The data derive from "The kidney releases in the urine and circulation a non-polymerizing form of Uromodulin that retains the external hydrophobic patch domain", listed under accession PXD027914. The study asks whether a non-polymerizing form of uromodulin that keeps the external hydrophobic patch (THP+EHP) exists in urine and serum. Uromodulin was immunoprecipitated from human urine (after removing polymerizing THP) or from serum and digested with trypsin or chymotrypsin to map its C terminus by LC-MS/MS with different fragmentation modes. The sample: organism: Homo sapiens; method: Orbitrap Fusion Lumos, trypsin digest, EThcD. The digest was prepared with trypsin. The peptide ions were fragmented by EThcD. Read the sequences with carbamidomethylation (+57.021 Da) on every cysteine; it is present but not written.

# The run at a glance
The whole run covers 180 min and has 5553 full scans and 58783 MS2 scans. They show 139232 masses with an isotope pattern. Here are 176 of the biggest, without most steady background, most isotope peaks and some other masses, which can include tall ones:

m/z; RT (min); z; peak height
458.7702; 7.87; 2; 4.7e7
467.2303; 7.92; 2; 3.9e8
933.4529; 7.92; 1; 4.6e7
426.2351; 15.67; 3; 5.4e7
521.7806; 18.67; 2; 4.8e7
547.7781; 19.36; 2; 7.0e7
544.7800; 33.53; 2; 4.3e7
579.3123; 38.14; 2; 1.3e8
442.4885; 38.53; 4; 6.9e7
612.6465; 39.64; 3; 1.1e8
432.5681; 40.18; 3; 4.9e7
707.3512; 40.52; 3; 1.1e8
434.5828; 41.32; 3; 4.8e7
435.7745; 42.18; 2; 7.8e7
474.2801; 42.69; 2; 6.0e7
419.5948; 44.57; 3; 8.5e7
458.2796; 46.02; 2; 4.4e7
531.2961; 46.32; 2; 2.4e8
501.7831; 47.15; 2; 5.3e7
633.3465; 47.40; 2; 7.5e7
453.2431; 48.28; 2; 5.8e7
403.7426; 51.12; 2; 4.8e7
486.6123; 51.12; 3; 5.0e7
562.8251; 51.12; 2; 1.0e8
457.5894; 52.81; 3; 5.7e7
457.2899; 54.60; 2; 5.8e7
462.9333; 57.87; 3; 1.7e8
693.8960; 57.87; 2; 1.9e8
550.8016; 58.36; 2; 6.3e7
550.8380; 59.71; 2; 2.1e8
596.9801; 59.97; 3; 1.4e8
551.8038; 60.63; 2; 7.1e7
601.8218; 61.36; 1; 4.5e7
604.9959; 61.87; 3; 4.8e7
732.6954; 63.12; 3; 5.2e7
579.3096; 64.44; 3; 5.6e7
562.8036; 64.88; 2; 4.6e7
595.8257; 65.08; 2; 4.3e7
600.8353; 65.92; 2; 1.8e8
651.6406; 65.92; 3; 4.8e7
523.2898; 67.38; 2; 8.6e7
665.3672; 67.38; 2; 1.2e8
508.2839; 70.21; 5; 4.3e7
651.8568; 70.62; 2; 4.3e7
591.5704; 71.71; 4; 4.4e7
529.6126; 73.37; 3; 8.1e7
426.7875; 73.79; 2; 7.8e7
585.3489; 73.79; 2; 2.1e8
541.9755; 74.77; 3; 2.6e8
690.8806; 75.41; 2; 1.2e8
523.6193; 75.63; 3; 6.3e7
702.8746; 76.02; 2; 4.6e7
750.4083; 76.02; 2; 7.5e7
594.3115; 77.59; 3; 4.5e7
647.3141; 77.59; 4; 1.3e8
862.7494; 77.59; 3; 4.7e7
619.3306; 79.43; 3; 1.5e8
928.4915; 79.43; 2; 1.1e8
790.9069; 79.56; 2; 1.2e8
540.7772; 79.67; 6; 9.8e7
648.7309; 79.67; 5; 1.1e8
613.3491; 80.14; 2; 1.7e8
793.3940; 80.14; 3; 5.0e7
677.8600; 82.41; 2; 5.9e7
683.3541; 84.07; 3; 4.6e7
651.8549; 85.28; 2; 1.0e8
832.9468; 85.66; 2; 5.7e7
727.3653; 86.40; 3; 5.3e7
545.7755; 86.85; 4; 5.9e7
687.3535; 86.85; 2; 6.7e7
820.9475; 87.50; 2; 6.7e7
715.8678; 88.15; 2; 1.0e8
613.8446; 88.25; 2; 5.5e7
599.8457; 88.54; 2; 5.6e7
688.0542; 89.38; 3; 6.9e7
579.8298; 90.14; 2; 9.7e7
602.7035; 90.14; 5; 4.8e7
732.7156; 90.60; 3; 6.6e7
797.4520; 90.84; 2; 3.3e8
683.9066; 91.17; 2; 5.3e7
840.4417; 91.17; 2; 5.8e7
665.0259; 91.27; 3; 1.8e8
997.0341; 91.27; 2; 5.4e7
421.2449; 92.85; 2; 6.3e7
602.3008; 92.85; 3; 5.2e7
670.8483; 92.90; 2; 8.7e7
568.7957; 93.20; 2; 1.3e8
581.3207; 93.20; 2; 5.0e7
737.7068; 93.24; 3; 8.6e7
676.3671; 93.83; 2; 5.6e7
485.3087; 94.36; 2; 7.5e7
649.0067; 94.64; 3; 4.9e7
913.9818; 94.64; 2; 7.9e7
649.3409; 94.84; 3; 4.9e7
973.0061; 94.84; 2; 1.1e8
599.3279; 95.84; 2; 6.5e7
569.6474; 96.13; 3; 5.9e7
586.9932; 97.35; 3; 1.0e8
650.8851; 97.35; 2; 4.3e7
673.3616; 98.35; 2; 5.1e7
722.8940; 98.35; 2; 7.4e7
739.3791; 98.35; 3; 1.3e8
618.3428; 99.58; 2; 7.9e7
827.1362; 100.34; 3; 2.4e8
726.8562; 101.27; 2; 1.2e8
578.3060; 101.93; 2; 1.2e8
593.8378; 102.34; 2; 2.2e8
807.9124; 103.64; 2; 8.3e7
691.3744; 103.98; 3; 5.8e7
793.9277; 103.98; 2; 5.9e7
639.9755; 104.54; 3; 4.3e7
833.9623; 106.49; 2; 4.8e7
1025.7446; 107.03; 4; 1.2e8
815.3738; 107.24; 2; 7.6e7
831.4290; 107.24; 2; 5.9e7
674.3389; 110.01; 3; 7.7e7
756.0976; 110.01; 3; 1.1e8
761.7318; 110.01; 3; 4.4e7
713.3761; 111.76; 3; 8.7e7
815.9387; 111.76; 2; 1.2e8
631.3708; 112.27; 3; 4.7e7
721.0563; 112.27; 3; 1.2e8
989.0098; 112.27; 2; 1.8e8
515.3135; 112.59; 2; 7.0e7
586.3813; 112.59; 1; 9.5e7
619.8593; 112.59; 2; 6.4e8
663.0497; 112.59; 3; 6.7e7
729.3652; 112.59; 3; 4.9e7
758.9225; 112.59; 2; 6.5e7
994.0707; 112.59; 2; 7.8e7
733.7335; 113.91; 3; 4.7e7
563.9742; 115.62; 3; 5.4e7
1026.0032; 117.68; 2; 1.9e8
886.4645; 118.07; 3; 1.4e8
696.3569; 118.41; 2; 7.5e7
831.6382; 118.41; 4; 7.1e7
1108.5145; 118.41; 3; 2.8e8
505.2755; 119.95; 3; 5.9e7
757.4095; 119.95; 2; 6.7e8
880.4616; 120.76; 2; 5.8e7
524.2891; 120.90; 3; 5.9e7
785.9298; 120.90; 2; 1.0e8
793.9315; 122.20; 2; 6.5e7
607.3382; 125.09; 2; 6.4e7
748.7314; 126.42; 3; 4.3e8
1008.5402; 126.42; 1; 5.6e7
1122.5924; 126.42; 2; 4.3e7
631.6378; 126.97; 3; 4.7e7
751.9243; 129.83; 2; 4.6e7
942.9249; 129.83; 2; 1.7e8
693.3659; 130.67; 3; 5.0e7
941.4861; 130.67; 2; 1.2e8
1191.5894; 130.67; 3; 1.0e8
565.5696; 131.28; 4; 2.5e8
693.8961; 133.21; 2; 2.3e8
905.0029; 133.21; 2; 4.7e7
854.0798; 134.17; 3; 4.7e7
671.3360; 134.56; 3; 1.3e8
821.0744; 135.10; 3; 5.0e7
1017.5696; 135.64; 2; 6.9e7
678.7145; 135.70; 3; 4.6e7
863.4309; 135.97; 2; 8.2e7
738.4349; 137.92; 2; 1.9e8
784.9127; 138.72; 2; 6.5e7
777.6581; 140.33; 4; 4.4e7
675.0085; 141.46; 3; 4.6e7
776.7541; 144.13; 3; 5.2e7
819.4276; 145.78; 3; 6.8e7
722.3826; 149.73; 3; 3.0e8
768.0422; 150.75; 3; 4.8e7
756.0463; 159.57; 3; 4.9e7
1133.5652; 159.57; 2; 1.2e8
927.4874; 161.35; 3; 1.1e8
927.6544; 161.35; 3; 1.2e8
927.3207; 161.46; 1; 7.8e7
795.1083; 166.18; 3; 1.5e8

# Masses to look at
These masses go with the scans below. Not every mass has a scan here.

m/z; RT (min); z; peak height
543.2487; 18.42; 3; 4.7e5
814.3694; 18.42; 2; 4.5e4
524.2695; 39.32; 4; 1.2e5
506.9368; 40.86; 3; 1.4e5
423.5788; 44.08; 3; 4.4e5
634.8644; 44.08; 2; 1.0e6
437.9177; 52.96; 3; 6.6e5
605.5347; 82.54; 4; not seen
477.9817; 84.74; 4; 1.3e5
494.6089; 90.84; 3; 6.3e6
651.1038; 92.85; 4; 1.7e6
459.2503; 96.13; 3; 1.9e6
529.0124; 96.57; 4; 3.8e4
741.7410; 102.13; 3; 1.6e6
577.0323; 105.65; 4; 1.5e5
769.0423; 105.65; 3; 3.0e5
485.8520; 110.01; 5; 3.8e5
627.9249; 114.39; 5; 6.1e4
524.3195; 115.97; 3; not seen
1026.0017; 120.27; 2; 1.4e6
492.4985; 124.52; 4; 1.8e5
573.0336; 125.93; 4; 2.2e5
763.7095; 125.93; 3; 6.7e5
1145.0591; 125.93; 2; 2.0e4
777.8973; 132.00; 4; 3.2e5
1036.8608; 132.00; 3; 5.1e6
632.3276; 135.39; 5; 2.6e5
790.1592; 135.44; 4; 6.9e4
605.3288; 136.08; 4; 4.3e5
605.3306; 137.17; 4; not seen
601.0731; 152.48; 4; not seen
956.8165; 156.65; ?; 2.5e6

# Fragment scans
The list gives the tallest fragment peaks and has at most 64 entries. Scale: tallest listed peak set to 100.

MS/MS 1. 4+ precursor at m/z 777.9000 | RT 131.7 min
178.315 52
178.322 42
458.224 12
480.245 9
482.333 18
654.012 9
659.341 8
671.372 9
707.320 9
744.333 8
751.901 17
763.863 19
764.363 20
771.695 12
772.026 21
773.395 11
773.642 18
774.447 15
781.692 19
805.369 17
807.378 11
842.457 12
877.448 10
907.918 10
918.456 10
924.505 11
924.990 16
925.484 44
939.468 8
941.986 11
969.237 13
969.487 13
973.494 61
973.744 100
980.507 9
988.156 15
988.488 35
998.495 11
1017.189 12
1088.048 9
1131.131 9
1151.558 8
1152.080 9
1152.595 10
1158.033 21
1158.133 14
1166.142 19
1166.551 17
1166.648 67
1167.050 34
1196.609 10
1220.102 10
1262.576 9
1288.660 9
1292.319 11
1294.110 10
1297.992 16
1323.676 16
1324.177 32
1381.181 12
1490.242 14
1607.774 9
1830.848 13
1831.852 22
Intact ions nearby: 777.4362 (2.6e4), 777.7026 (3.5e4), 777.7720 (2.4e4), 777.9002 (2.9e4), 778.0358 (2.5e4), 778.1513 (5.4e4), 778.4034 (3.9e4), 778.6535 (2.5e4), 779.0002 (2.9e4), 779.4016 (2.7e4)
First choice: VSAVAPEHQVVEAPAVVFQDQQDLADAFK (0.90)
Fragment ions: 480.245 -> y4, 659.341 -> b13²⁺, 671.372 -> c7, 751.901 -> c15²⁺, 773.395 -> precursor-H2O⁴⁺, 773.642 -> precursor-NH3⁴⁺, 842.457 -> b17²⁺, 924.505 -> c18²⁺, 969.487 -> z27³⁺, 988.488 -> z18²⁺, 998.495 -> z28³⁺, 1220.102 -> z22²⁺, 1262.576 -> z11, 1323.676 -> c25²⁺, 1324.177 -> c25²⁺ iso1, 1381.181 -> c26²⁺, 1490.242 -> c28²⁺, 1607.774 -> z14

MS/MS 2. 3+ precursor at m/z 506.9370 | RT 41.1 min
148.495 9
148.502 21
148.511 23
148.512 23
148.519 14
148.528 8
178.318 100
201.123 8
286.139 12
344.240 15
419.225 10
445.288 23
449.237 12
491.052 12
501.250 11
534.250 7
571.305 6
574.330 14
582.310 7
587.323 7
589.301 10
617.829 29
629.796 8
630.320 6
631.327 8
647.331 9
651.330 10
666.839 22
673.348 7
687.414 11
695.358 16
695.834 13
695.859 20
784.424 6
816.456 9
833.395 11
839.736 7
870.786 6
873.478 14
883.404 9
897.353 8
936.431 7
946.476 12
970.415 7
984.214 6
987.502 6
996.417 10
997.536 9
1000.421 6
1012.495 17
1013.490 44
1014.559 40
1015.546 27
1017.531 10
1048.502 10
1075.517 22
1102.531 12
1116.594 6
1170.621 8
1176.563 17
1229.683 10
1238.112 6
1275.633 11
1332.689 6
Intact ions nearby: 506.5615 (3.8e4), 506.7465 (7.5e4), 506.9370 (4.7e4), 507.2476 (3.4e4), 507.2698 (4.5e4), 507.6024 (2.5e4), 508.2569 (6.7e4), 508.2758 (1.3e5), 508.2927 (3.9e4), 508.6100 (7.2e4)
First choice: IGRTEIEGSGVLCK (0.99)
Fragment ions: 344.240 -> c3, 445.288 -> c4, 574.330 -> c5, 647.331 -> z6, 666.839 -> z12²⁺, 687.414 -> c6, 695.358 -> c13²⁺, 695.859 -> c13²⁺ iso1, 816.456 -> c7, 833.395 -> z8, 873.478 -> c8, 946.476 -> z9, 1017.531 -> c10, 1075.517 -> z10, 1116.594 -> c11, 1176.563 -> z11, 1229.683 -> c12

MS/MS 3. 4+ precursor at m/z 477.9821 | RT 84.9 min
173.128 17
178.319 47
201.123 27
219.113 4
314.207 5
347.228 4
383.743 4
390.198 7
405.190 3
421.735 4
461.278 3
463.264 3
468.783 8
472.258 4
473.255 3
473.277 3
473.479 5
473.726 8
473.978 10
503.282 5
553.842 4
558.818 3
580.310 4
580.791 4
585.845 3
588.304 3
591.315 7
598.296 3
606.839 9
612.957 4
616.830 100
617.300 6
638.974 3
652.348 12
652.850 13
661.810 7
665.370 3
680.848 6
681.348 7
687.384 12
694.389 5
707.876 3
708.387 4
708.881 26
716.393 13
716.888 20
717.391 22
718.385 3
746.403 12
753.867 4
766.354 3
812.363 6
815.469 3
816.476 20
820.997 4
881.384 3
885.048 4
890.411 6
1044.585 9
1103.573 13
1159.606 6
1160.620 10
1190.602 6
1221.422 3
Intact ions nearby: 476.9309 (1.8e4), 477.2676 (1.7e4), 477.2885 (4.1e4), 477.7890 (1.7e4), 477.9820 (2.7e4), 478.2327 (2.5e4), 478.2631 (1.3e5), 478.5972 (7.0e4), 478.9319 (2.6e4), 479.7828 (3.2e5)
First choice: QMQDVFDGLDRDWRK (0.90)
Fragment ions: 405.190 -> c3, 472.258 -> y3-NH3, 473.277 -> z3, 473.479 -> precursor-H2O⁴⁺, 473.726 -> precursor-NH3⁴⁺, 473.978 -> precursor-NH3⁴⁺ iso1, 580.791 -> y9²⁺, 588.304 -> z4, 661.810 -> c11²⁺, 766.354 -> c6, 812.363 -> c13²⁺, 881.384 -> c7, 890.411 -> c14²⁺

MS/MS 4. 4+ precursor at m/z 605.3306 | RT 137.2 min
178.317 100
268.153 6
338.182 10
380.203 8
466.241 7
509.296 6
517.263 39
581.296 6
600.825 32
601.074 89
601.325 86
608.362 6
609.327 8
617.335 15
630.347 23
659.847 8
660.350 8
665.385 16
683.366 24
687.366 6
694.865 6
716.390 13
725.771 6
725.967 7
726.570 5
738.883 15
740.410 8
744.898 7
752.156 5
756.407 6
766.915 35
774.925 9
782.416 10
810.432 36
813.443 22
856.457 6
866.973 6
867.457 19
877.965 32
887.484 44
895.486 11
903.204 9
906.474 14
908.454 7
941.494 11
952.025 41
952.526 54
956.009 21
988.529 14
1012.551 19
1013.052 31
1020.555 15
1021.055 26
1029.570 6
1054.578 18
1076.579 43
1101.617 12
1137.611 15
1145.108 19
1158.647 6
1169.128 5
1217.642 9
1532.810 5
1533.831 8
First choice: QHPHIGLSTLTYLFEGVLQHK (0.99)
Fragment ions: 268.153 -> z2, 380.203 -> c3, 509.296 -> z4, 517.263 -> c4, 600.825 -> precursor-H2O⁴⁺, 601.074 -> precursor-NH3⁴⁺, 601.325 -> precursor-NH3⁴⁺ iso1, 608.362 -> z5, 609.327 -> z10²⁺, 617.335 -> y10²⁺, 630.347 -> c5, 659.847 -> z11²⁺, 660.350 -> z11²⁺ iso1, 665.385 -> z6, 683.366 -> c12²⁺, 687.366 -> c6, 716.390 -> z12²⁺, 766.915 -> z13²⁺, 774.925 -> y13²⁺, 813.443 -> c14²⁺, 866.973 -> z15²⁺, 877.965 -> c15²⁺, 887.484 -> c8, 895.486 -> z16²⁺, 906.474 -> c16²⁺, 941.494 -> z8, 952.025 -> z17²⁺, 952.526 -> z17²⁺ iso1, 956.009 -> c17²⁺, 988.529 -> c9, 1012.551 -> c18²⁺, 1013.052 -> c18²⁺ iso1, 1020.555 -> z18²⁺, 1021.055 -> z18²⁺ iso1, 1054.578 -> z9, 1076.579 -> c19²⁺, 1101.617 -> c10, 1137.611 -> z20²⁺, 1145.108 -> c20²⁺, 1217.642 -> z10, 1532.810 -> z13, 1533.831 -> z13+H

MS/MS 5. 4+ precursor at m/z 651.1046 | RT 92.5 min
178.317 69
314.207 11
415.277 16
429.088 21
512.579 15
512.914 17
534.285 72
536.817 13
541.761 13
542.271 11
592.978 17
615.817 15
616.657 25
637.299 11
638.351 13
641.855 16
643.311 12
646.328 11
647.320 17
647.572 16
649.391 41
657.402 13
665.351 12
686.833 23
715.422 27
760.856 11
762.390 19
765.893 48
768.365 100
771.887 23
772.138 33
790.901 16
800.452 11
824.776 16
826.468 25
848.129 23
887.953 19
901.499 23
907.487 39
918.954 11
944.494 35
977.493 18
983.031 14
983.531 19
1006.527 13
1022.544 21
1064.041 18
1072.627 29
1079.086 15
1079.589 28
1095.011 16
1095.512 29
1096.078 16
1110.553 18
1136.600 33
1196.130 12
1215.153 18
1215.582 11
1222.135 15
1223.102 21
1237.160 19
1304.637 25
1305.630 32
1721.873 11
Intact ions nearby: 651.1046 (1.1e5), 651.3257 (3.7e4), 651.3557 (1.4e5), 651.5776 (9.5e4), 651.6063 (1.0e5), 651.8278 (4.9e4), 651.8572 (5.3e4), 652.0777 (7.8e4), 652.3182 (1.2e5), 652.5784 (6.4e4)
First choice: LPPSEPTPADPDAKPFPLRIDSIK (0.99)
Fragment ions: 536.817 -> z9²⁺, 638.351 -> c6, 649.391 -> z11²⁺, 657.402 -> y11²⁺, 715.422 -> z6, 765.893 -> c15²⁺, 824.776 -> c23³⁺, 887.953 -> c17²⁺, 907.487 -> c9, 944.494 -> c18²⁺, 983.031 -> z18²⁺, 983.531 -> z18²⁺ iso1, 1022.544 -> c19²⁺, 1072.627 -> z9, 1079.086 -> c20²⁺, 1079.589 -> c20²⁺ iso1, 1096.078 -> z20²⁺, 1136.600 -> c21²⁺, 1196.130 -> y22²⁺, 1305.630 -> c13

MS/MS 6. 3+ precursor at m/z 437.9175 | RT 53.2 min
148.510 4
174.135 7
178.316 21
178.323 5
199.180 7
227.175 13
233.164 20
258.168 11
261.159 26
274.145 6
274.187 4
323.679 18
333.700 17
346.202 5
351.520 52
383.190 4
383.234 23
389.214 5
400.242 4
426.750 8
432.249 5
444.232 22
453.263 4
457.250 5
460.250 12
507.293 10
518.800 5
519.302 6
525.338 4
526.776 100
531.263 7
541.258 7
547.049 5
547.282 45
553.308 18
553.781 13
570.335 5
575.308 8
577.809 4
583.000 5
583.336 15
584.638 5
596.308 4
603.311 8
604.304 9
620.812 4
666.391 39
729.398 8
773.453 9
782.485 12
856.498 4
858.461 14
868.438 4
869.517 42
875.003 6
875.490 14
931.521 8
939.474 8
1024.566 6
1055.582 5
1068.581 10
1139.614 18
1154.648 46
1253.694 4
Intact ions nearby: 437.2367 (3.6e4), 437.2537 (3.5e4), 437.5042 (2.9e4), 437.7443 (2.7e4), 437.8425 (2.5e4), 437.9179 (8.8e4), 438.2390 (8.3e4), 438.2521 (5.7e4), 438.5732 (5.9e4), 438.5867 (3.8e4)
First choice: RAPDLLVSADVR (0.99)
Fragment ions: 174.135 -> c1, 199.180 -> int. LL-CO, 227.175 -> int. LL, 258.168 -> z2, 274.145 -> y5²⁺, 274.187 -> y2, 323.679 -> y6²⁺, 333.700 -> b6²⁺, 383.234 -> b7²⁺, 389.214 -> y3, 426.750 -> b8²⁺, 444.232 -> z4, 453.263 -> b9-H2O²⁺, 457.250 -> c4, 460.250 -> y4, 531.263 -> z5, 547.282 -> y5, 553.308 -> b5, 570.335 -> c5, 666.391 -> b6, 782.485 -> c7, 856.498 -> z8, 869.517 -> c8, 1055.582 -> c10, 1068.581 -> z10, 1139.614 -> z11, 1154.648 -> c11

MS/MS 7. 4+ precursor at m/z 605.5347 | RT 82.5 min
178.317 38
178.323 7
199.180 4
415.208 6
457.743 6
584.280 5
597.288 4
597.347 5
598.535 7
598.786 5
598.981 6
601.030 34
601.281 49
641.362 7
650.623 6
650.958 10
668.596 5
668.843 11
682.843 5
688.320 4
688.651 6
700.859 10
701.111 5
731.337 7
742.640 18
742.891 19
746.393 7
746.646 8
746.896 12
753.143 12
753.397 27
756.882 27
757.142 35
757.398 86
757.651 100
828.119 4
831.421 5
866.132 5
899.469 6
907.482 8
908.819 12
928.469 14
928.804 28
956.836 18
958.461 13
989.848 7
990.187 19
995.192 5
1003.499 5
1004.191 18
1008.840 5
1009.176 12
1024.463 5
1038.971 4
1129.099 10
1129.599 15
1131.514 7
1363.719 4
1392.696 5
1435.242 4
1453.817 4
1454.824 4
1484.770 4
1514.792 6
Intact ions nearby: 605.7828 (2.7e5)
First choice: EVGALMQTATIQHSYMHCWR (0.90)
Fragment ions: 601.030 -> precursor-H2O⁴⁺, 601.281 -> precursor-NH3⁴⁺, 650.623 -> y15³⁺, 650.958 -> y15³⁺ iso1, 688.320 -> y16³⁺, 688.651 -> y16³⁺ iso1, 742.891 -> c14²⁺, 746.393 -> c7, 958.461 -> c17²⁺, 1131.514 -> c19²⁺, 1484.770 -> c14

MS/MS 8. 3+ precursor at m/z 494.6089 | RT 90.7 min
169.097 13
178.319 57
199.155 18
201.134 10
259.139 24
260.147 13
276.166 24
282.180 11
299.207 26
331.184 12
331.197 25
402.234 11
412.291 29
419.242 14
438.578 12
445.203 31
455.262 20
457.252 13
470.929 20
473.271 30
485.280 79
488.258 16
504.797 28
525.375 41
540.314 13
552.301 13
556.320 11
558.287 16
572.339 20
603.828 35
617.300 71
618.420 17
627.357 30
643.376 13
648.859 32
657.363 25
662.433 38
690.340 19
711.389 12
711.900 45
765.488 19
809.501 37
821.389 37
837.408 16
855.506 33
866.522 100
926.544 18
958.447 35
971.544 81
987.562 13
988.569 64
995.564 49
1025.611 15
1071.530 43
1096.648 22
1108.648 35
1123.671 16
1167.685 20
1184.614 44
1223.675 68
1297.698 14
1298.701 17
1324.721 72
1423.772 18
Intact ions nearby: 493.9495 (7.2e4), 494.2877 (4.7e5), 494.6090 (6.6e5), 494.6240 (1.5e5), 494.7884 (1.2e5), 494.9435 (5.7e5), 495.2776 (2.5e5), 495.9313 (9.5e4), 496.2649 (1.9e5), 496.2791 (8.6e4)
First choice: APILLHFGELDTR (0.99)
Fragment ions: 169.097 -> b2, 259.139 -> y2-NH3, 260.147 -> z2, 276.166 -> y2, 282.180 -> b3, 299.207 -> c3, 412.291 -> c4, 438.578 -> y11³⁺, 470.929 -> y12³⁺, 488.258 -> z4, 525.375 -> c5, 603.828 -> b11²⁺, 617.300 -> z5, 657.363 -> y11²⁺, 662.433 -> c6, 690.340 -> y6, 809.501 -> c7, 821.389 -> z7, 837.408 -> y7, 866.522 -> c8, 958.447 -> z8, 995.564 -> c9, 1071.530 -> z9, 1108.648 -> c10, 1184.614 -> z10, 1223.675 -> c11, 1297.698 -> z11, 1298.701 -> z11+H, 1324.721 -> c12

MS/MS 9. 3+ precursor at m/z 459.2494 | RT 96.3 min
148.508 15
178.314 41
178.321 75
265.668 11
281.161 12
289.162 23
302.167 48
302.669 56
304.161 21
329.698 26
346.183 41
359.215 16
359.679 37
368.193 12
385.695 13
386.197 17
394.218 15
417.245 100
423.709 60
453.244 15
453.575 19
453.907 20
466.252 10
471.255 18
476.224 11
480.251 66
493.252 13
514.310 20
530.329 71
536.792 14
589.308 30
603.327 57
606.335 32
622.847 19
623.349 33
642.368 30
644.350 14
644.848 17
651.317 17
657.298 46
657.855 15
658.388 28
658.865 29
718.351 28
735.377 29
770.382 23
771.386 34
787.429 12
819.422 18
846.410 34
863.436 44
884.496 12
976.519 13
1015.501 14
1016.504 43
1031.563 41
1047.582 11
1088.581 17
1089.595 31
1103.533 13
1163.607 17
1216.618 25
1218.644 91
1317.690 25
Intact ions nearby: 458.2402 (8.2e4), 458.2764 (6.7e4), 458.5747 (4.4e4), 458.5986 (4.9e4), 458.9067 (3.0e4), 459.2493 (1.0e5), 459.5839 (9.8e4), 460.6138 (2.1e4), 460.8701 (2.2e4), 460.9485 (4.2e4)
First choice: DRGFIEQLIER (0.99)
Fragment ions: 265.668 -> y4²⁺, 289.162 -> c2, 304.161 -> y2, 329.698 -> y5²⁺, 346.183 -> c3, 359.679 -> b6²⁺, 368.193 -> c6²⁺, 394.218 -> y6²⁺, 417.245 -> y3, 423.709 -> b7²⁺, 453.244 -> precursor-H2O³⁺, 453.575 -> precursor-NH3³⁺, 453.907 -> precursor-NH3³⁺ iso1, 476.224 -> b4, 480.251 -> b8²⁺, 493.252 -> c4, 514.310 -> z4, 530.329 -> y4, 536.792 -> b9²⁺, 589.308 -> b5, 606.335 -> c5, 622.847 -> z10²⁺, 642.368 -> z5, 658.388 -> y5, 718.351 -> b6, 735.377 -> c6, 787.429 -> y6, 846.410 -> b7, 863.436 -> c7, 884.496 -> z7, 976.519 -> c8, 1031.563 -> z8, 1047.582 -> y8, 1088.581 -> z9, 1089.595 -> c9, 1218.644 -> c10

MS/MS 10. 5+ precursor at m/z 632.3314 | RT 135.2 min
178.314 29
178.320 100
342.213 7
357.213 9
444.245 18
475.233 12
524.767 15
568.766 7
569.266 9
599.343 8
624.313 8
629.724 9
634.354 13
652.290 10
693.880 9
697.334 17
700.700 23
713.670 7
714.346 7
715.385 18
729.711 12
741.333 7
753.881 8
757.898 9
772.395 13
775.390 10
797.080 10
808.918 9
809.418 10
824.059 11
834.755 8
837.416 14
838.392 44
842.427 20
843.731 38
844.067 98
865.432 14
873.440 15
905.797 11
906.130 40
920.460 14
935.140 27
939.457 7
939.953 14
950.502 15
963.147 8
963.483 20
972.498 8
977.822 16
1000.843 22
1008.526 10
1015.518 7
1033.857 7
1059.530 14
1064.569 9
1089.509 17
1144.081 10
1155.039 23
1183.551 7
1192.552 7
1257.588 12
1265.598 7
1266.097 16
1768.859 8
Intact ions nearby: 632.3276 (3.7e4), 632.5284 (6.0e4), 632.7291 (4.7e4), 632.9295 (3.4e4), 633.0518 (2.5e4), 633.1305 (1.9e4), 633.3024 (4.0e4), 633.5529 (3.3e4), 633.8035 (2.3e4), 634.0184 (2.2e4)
First choice: LPESTLEGAGSTLREVIENLCTHHPQLR (0.90)
Fragment ions: 357.213 -> c3, 444.245 -> c4, 634.354 -> z5, 700.700 -> z17³⁺, 715.385 -> c14²⁺, 729.711 -> z18³⁺, 772.395 -> z20³⁺, 808.918 -> y13²⁺, 809.418 -> y13²⁺ iso1, 842.427 -> c23³⁺, 865.432 -> z14²⁺, 873.440 -> y14²⁺, 905.797 -> z24³⁺, 920.460 -> c25³⁺, 950.502 -> c18²⁺, 963.147 -> c26³⁺, 963.483 -> c26³⁺ iso1, 972.498 -> c10, 977.822 -> z26³⁺, 1000.843 -> c27³⁺, 1015.518 -> y27³⁺, 1059.530 -> c11, 1144.081 -> c21²⁺

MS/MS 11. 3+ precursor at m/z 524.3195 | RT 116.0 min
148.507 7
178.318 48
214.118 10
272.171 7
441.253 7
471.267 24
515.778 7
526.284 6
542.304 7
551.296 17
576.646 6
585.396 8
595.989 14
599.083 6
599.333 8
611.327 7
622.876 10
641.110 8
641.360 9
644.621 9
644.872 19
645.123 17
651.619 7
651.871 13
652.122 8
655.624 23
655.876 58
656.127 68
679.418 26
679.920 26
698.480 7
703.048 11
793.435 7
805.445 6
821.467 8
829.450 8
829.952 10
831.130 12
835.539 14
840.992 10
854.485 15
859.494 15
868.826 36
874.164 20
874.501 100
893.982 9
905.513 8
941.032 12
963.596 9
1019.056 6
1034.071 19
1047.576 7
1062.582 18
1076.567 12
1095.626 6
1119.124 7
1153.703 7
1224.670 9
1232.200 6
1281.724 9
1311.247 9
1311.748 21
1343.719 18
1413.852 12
First choice: NVIINGINIGKLFR (0.90)
Fragment ions: 214.118 -> b2, 622.876 -> y11²⁺, 679.418 -> y12²⁺, 679.920 -> y12²⁺ iso1, 1153.703 -> c11, 1413.852 -> c13

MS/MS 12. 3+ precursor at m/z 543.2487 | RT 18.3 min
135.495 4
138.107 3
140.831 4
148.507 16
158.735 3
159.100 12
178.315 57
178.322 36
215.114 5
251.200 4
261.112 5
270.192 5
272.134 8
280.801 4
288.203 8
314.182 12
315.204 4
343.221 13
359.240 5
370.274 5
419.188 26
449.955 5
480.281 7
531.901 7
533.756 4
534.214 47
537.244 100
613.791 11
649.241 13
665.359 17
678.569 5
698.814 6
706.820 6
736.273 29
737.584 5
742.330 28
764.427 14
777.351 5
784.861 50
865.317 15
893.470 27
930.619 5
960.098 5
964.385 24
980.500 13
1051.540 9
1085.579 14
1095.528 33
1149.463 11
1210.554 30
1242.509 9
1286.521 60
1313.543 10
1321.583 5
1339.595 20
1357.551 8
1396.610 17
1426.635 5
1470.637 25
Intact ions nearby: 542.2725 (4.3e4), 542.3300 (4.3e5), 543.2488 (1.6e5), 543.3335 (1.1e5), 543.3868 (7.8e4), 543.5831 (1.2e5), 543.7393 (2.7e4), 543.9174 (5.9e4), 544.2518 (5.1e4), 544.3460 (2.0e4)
First choice: QSGEDDSEVNAHAIR (0.99)
Fragment ions: 159.100 -> z1, 270.192 -> y2-H2O, 288.203 -> y2, 343.221 -> z3, 359.240 -> y3, 419.188 -> c4, 480.281 -> z4, 534.214 -> c5, 537.244 -> precursor-H2O³⁺, 613.791 -> y11²⁺, 649.241 -> c6, 665.359 -> z6, 698.814 -> z13²⁺, 706.820 -> y13²⁺, 736.273 -> c7, 742.330 -> z14²⁺, 764.427 -> z7, 865.317 -> c8, 893.470 -> z8, 964.385 -> c9, 980.500 -> z9, 1095.528 -> z10, 1149.463 -> c11, 1210.554 -> z11, 1286.521 -> c12, 1339.595 -> z12, 1357.551 -> c13, 1396.610 -> z13, 1470.637 -> c14

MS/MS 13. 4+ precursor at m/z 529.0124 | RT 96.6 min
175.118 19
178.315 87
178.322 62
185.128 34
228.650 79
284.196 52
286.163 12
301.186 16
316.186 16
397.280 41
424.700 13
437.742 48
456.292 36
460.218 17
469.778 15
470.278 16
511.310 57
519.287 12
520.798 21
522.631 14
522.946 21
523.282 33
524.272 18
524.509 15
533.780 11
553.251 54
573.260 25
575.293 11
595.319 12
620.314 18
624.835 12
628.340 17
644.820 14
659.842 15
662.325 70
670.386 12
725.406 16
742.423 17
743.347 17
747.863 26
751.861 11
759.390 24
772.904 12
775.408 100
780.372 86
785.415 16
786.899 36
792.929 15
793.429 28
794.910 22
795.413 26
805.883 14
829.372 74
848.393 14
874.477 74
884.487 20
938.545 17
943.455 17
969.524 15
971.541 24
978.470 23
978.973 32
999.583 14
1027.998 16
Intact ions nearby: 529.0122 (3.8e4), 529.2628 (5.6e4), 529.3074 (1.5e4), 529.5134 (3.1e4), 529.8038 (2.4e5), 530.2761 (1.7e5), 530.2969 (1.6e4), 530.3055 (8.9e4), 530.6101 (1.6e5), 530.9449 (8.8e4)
First choice: YRPADDWSHFPLGDPIAR (0.90)
Fragment ions: 175.118 -> y1, 228.650 -> y4²⁺, 286.163 -> y5²⁺, 456.292 -> y4, 524.509 -> precursor-H2O⁴⁺, 553.251 -> b14³⁺, 573.260 -> c9²⁺, 620.314 -> c5, 628.340 -> y6, 725.406 -> z7, 743.347 -> b12²⁺, 747.863 -> z13²⁺, 751.861 -> c12²⁺, 780.372 -> c13²⁺, 829.372 -> b14²⁺, 969.524 -> z9, 978.470 -> c17²⁺, 978.973 -> c17²⁺ iso1

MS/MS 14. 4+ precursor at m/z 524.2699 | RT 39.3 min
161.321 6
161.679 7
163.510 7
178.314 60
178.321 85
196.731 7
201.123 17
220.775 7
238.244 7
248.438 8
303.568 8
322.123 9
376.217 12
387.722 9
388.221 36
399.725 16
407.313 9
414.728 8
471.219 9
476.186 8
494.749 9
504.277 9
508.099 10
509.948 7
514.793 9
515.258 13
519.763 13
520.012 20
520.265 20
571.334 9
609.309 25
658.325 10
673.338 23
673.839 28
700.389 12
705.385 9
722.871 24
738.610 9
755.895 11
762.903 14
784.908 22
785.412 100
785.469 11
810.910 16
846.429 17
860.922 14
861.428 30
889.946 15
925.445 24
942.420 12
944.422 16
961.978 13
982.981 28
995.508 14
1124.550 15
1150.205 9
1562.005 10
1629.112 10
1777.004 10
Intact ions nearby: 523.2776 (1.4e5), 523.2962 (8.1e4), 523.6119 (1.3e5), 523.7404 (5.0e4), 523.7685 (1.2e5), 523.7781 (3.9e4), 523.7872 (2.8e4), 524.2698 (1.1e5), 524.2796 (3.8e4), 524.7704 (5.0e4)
First choice: TKEQYVQTEVDGKPTGWK (0.99)
Fragment ions: 376.217 -> c3, 504.277 -> c4, 519.763 -> precursor-H2O⁴⁺, 520.012 -> precursor-NH3⁴⁺, 520.265 -> precursor-NH3⁴⁺ iso1, 609.309 -> y11²⁺, 673.338 -> y12²⁺, 673.839 -> y12²⁺ iso1, 700.389 -> z6, 722.871 -> y13²⁺, 810.910 -> c14²⁺, 861.428 -> c15²⁺, 889.946 -> c16²⁺, 982.981 -> c17²⁺, 995.508 -> c8, 1124.550 -> c9

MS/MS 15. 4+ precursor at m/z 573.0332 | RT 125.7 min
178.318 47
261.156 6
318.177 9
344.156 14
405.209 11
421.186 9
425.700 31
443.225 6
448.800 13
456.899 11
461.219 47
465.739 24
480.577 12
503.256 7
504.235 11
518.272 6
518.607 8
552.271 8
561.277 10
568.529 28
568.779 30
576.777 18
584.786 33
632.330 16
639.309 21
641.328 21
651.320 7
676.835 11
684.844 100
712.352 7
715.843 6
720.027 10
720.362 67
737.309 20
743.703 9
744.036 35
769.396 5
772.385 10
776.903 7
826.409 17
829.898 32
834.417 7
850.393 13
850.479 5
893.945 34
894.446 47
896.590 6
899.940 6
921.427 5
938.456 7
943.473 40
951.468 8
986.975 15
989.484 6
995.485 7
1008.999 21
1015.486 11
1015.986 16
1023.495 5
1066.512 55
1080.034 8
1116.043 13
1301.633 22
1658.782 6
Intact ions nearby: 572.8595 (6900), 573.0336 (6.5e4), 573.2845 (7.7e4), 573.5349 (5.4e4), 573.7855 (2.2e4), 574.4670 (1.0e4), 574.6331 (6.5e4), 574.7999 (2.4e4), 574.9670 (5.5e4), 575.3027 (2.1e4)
First choice: DKGSSFDIASIYELDKVMDR (0.99)
Fragment ions: 261.156 -> c2, 318.177 -> c3, 405.209 -> c4, 421.186 -> y3, 425.700 -> b8²⁺, 456.899 -> y11³⁺, 461.219 -> b9²⁺, 480.577 -> y12³⁺, 503.256 -> y8²⁺, 504.235 -> z4, 518.272 -> y13³⁺, 518.607 -> y13³⁺ iso1, 552.271 -> b11-H2O²⁺, 561.277 -> b11²⁺, 568.529 -> precursor-H2O⁴⁺, 568.779 -> precursor-NH3⁴⁺, 576.777 -> z9²⁺, 584.786 -> y9²⁺, 632.330 -> z5, 639.309 -> c6, 641.328 -> y10²⁺, 651.320 -> c12²⁺, 676.835 -> z11²⁺, 684.844 -> y11²⁺, 712.352 -> z12²⁺, 715.843 -> c13²⁺, 720.027 -> z19³⁺, 720.362 -> y12²⁺, 737.309 -> b7, 772.385 -> c14²⁺, 776.903 -> y13²⁺, 826.409 -> z14²⁺, 829.898 -> c15²⁺, 834.417 -> y14²⁺, 850.393 -> b8, 893.945 -> c16²⁺, 894.446 -> c16²⁺ iso1, 899.940 -> z15²⁺, 921.427 -> b9, 938.456 -> c9, 943.473 -> c17²⁺, 951.468 -> y16²⁺, 986.975 -> z17²⁺, 989.484 -> z8, 1008.999 -> c18²⁺, 1015.486 -> z18²⁺, 1015.986 -> z18²⁺ iso1, 1023.495 -> y18²⁺, 1066.512 -> c19²⁺, 1301.633 -> c12, 1658.782 -> c15

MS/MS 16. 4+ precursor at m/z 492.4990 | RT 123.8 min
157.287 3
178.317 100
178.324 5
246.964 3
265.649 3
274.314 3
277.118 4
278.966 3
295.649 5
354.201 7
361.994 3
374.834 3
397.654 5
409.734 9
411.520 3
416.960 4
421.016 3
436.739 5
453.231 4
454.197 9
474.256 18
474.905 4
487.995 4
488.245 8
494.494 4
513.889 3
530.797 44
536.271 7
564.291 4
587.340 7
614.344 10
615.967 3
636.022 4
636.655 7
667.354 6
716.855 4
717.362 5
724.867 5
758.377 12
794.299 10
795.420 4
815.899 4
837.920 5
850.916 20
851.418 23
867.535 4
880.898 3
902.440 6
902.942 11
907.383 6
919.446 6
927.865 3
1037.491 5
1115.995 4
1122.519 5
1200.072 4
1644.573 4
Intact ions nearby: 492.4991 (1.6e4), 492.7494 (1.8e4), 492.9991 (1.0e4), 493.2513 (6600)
First choice: FELEDCLIEVLHNAHK (0.99)
Fragment ions: 277.118 -> b2, 295.649 -> z5²⁺, 354.201 -> y9³⁺, 409.734 -> y7²⁺, 453.231 -> z4, 474.256 -> y8²⁺, 487.995 -> precursor-H2O⁴⁺, 488.245 -> precursor-NH3⁴⁺, 530.797 -> y9²⁺, 536.271 -> c4, 564.291 -> y14³⁺, 587.340 -> y10²⁺, 667.354 -> y11²⁺, 716.855 -> z12²⁺, 717.362 -> z12²⁺ iso1, 724.867 -> y12²⁺, 758.377 -> c12²⁺, 794.299 -> b6, 837.920 -> z14²⁺, 850.916 -> c14²⁺, 851.418 -> c14²⁺ iso1, 902.440 -> z15²⁺, 902.942 -> z15²⁺ iso1, 907.383 -> b7, 919.446 -> c15²⁺, 1037.491 -> c8

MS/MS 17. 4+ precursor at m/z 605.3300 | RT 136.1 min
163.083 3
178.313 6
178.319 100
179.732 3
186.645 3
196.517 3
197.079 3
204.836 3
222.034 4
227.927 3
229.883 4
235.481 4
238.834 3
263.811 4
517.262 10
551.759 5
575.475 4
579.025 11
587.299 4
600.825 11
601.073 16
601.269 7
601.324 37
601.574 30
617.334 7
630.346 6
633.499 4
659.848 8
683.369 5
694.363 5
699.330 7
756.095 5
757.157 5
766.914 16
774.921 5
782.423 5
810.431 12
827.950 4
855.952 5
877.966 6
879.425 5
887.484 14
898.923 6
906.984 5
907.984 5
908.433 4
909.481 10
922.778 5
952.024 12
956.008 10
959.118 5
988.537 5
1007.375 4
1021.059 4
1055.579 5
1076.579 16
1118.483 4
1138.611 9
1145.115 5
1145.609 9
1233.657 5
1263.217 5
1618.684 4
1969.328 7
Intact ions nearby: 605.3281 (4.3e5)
The same precursor as scan 4. Shared peaks include that scan's c17²⁺, c19²⁺, c20²⁺, y10²⁺, y13²⁺, z11²⁺, z13²⁺ and z17²⁺.
First choice: QHPHIGLSTLTYLFEGVLQHK (0.99)
Fragment ions: 517.262 -> c4, 600.825 -> precursor-H2O⁴⁺, 601.073 -> precursor-NH3⁴⁺, 601.324 -> precursor-NH3⁴⁺ iso1, 601.574 -> precursor-NH3⁴⁺ iso2, 617.334 -> y10²⁺, 630.346 -> c5, 659.848 -> z11²⁺, 683.369 -> c12²⁺, 766.914 -> z13²⁺, 774.921 -> y13²⁺, 877.966 -> c15²⁺, 887.484 -> c8, 952.024 -> z17²⁺, 956.008 -> c17²⁺, 988.537 -> c9, 1055.579 -> z9+H, 1076.579 -> c19²⁺, 1145.115 -> c20²⁺, 1145.609 -> y20²⁺, 1233.657 -> y10

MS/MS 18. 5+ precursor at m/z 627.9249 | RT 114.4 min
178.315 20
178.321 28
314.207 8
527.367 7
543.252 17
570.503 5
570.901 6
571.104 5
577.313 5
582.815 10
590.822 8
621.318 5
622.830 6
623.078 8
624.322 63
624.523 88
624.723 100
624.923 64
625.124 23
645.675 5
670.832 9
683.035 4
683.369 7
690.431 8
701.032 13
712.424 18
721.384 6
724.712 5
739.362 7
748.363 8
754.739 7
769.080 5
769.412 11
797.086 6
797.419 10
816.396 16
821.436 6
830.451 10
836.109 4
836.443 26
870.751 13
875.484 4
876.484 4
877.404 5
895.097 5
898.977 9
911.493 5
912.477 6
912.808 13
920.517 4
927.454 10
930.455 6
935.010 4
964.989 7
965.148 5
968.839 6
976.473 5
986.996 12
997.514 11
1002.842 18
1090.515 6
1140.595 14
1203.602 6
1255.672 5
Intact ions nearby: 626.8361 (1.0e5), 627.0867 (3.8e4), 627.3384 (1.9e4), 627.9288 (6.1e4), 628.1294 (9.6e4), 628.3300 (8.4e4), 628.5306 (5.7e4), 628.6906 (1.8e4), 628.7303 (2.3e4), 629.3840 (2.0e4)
First choice: ESAPAQFEVNLHHVADPIKACDYAVLLK (0.85); else other (0.15)
Fragment ions: 527.367 -> z5, 570.503 -> y25⁵⁺, 582.815 -> z10²⁺, 590.822 -> y10²⁺, 624.322 -> precursor-H2O⁵⁺, 624.523 -> precursor-NH3⁵⁺, 624.723 -> precursor-NH3⁵⁺ iso1, 624.923 -> precursor-NH3⁵⁺ iso2, 625.124 -> precursor-NH3⁵⁺ iso3, 670.832 -> c12²⁺, 683.035 -> z18³⁺, 683.369 -> z18³⁺ iso1, 690.431 -> z6, 701.032 -> c19³⁺, 724.712 -> c20³⁺, 739.362 -> c13²⁺, 748.363 -> c7, 797.086 -> z21³⁺, 797.419 -> z21³⁺ iso1, 816.396 -> c22³⁺, 830.451 -> z15²⁺, 870.751 -> c23³⁺, 877.404 -> c8, 898.977 -> z16²⁺, 912.477 -> z24³⁺, 912.808 -> z24³⁺ iso1, 927.454 -> c25³⁺, 930.455 -> c17²⁺, 965.148 -> c26³⁺, 976.473 -> c9, 986.996 -> c18²⁺, 997.514 -> z27³⁺, 1090.515 -> c10, 1203.602 -> c11

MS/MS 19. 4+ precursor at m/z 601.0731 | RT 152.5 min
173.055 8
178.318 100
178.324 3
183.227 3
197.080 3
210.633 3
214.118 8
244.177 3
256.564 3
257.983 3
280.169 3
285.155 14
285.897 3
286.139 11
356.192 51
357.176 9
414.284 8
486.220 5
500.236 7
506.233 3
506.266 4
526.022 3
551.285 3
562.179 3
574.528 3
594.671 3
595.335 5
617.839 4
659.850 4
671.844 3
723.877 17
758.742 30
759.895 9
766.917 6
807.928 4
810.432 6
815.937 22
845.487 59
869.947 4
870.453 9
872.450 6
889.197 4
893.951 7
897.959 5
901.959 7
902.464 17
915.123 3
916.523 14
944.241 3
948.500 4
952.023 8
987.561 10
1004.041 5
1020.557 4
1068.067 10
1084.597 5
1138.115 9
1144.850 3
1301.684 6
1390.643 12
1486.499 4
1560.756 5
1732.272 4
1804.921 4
Relative to scan 17, this peptide measures about 17.03 Da lighter. Shared peaks include that scan's z11²⁺, z13²⁺ and z17²⁺. Shifted by that mass, divided by the ion's charge: scan 17's c4 to 500.236, c8 to 870.453, c19²⁺ to 1068.067.
First choice: [-17.0265]-QHPHIGLSTLTYLFEGVLQHK (0.90)
Fragment ions: 500.236 -> c4, 659.850 -> z11²⁺, 758.742 -> z20³⁺, 766.917 -> z13²⁺, 870.453 -> c8, 897.959 -> c16²⁺, 952.023 -> z17²⁺, 1004.041 -> c18²⁺, 1020.557 -> z18²⁺, 1068.067 -> c19²⁺, 1084.597 -> c10

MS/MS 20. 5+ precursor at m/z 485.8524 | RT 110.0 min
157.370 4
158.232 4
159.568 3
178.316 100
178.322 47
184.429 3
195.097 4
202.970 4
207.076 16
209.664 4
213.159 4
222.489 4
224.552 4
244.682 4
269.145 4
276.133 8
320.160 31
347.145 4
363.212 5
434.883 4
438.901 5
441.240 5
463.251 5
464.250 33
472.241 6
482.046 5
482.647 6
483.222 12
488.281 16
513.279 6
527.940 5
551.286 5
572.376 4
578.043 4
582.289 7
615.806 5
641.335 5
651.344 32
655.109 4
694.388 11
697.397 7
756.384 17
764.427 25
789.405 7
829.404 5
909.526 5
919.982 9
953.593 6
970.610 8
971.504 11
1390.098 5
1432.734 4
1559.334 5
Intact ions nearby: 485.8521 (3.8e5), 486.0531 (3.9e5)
First choice: not identified

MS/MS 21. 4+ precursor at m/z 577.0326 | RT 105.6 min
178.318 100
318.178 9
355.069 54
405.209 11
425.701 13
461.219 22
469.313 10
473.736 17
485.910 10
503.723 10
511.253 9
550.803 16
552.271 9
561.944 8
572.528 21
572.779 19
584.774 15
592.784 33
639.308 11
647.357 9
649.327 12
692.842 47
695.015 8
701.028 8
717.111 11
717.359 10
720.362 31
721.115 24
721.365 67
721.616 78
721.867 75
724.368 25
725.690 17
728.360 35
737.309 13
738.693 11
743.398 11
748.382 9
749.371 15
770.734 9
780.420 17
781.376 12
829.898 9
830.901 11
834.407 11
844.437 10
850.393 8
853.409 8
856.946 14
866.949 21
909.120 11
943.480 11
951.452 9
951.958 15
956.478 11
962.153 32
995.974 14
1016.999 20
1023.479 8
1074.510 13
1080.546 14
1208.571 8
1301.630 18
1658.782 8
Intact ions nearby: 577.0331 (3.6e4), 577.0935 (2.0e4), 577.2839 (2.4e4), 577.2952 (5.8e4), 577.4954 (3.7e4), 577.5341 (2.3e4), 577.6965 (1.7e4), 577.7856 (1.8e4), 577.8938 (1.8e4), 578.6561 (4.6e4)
Relative to scan 15, this peptide measures about 16.00 Da heavier. Shared peaks include that scan's b9²⁺, c3, c4, c6, c12, c15, c15²⁺ and c17²⁺. Shifted by that mass, divided by the ion's charge: scan 15's c18²⁺ to 1016.999, c19²⁺ to 1074.510, y8²⁺ to 511.253, y9²⁺ to 592.784, y10²⁺ to 649.327.
First choice: DKGSSFDIASIYELDKVM[+15.9949]DR (0.99)
Fragment ions: 318.178 -> c3, 405.209 -> c4, 425.701 -> b8²⁺, 461.219 -> b9²⁺, 485.910 -> y12³⁺, 511.253 -> y8²⁺, 552.271 -> b11-H2O²⁺, 561.944 -> y14³⁺, 572.528 -> precursor-H2O⁴⁺, 572.779 -> precursor-NH3⁴⁺, 584.774 -> z9²⁺, 592.784 -> y9²⁺, 639.308 -> c6, 649.327 -> y10²⁺, 692.842 -> y11²⁺, 728.360 -> y12²⁺, 737.309 -> b7, 829.898 -> c15²⁺, 834.407 -> z14²⁺, 850.393 -> b8, 943.480 -> c17²⁺, 951.452 -> z16²⁺, 951.958 -> z16²⁺ iso1, 1016.999 -> c18²⁺, 1023.479 -> z18²⁺, 1074.510 -> c19²⁺, 1301.630 -> c12, 1658.782 -> c15

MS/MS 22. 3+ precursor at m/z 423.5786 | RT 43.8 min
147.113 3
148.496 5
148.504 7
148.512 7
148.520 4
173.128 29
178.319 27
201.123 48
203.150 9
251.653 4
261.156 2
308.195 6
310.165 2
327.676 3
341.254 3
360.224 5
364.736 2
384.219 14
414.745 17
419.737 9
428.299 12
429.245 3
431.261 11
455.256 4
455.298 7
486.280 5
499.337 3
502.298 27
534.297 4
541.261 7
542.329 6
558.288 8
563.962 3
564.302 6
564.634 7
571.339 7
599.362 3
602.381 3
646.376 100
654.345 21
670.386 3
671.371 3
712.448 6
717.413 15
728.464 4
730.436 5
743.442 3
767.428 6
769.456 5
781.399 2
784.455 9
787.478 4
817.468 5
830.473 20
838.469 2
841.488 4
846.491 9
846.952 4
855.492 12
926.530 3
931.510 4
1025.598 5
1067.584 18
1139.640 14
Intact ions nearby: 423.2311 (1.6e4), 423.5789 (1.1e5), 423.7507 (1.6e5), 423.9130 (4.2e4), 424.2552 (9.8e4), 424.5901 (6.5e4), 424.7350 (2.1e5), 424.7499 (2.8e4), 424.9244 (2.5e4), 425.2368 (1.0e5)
First choice: KGEPELLAAVNK (0.99)
Fragment ions: 147.113 -> y1, 203.150 -> c2, 251.653 -> y5²⁺, 261.156 -> y2, 308.195 -> y6²⁺, 327.676 -> b6²⁺, 360.224 -> y3, 364.736 -> y7²⁺, 384.219 -> b7²⁺, 419.737 -> b8²⁺, 429.245 -> c4, 431.261 -> y4, 455.256 -> b9²⁺, 486.280 -> z5, 502.298 -> y5, 534.297 -> z10²⁺, 541.261 -> b5, 558.288 -> c5, 599.362 -> z6, 654.345 -> b6, 671.371 -> c6, 712.448 -> z7, 728.464 -> y7, 767.428 -> b7, 784.455 -> c7, 838.469 -> b8, 841.488 -> z8, 855.492 -> c8, 926.530 -> c9, 1025.598 -> c10, 1067.584 -> z10, 1139.640 -> c11

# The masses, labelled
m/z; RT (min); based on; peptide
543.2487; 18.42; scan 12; QSGEDDSEVNAHAIR
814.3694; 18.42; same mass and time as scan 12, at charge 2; QSGEDDSEVNAHAIR
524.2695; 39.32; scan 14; TKEQYVQTEVDGKPTGWK
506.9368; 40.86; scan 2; IGRTEIEGSGVLCK
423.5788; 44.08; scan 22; KGEPELLAAVNK
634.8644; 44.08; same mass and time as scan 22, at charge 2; KGEPELLAAVNK
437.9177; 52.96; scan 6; RAPDLLVSADVR
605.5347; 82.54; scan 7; EVGALMQTATIQHSYMHCWR
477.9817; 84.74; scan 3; QMQDVFDGLDRDWRK
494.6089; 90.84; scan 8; APILLHFGELDTR
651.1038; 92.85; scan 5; LPPSEPTPADPDAKPFPLRIDSIK
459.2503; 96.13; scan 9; DRGFIEQLIER
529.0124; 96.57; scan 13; YRPADDWSHFPLGDPIAR
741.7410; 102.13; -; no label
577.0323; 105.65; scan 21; DKGSSFDIASIYELDKVM[+15.9949]DR
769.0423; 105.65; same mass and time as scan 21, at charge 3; DKGSSFDIASIYELDKVM[+15.9949]DR
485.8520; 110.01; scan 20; no label
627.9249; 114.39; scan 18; ESAPAQFEVNLHHVADPIKACDYAVLLK
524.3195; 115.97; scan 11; NVIINGINIGKLFR
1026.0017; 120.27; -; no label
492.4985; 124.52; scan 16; FELEDCLIEVLHNAHK
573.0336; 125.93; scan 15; DKGSSFDIASIYELDKVMDR
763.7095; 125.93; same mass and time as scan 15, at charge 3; DKGSSFDIASIYELDKVMDR
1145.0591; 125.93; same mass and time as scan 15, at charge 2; DKGSSFDIASIYELDKVMDR
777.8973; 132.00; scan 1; VSAVAPEHQVVEAPAVVFQDQQDLADAFK
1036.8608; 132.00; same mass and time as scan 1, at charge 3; VSAVAPEHQVVEAPAVVFQDQQDLADAFK
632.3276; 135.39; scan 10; LPESTLEGAGSTLREVIENLCTHHPQLR
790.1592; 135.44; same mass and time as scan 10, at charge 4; LPESTLEGAGSTLREVIENLCTHHPQLR
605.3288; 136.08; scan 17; QHPHIGLSTLTYLFEGVLQHK
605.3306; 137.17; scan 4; QHPHIGLSTLTYLFEGVLQHK
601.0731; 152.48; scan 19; [-17.0265]-QHPHIGLSTLTYLFEGVLQHK
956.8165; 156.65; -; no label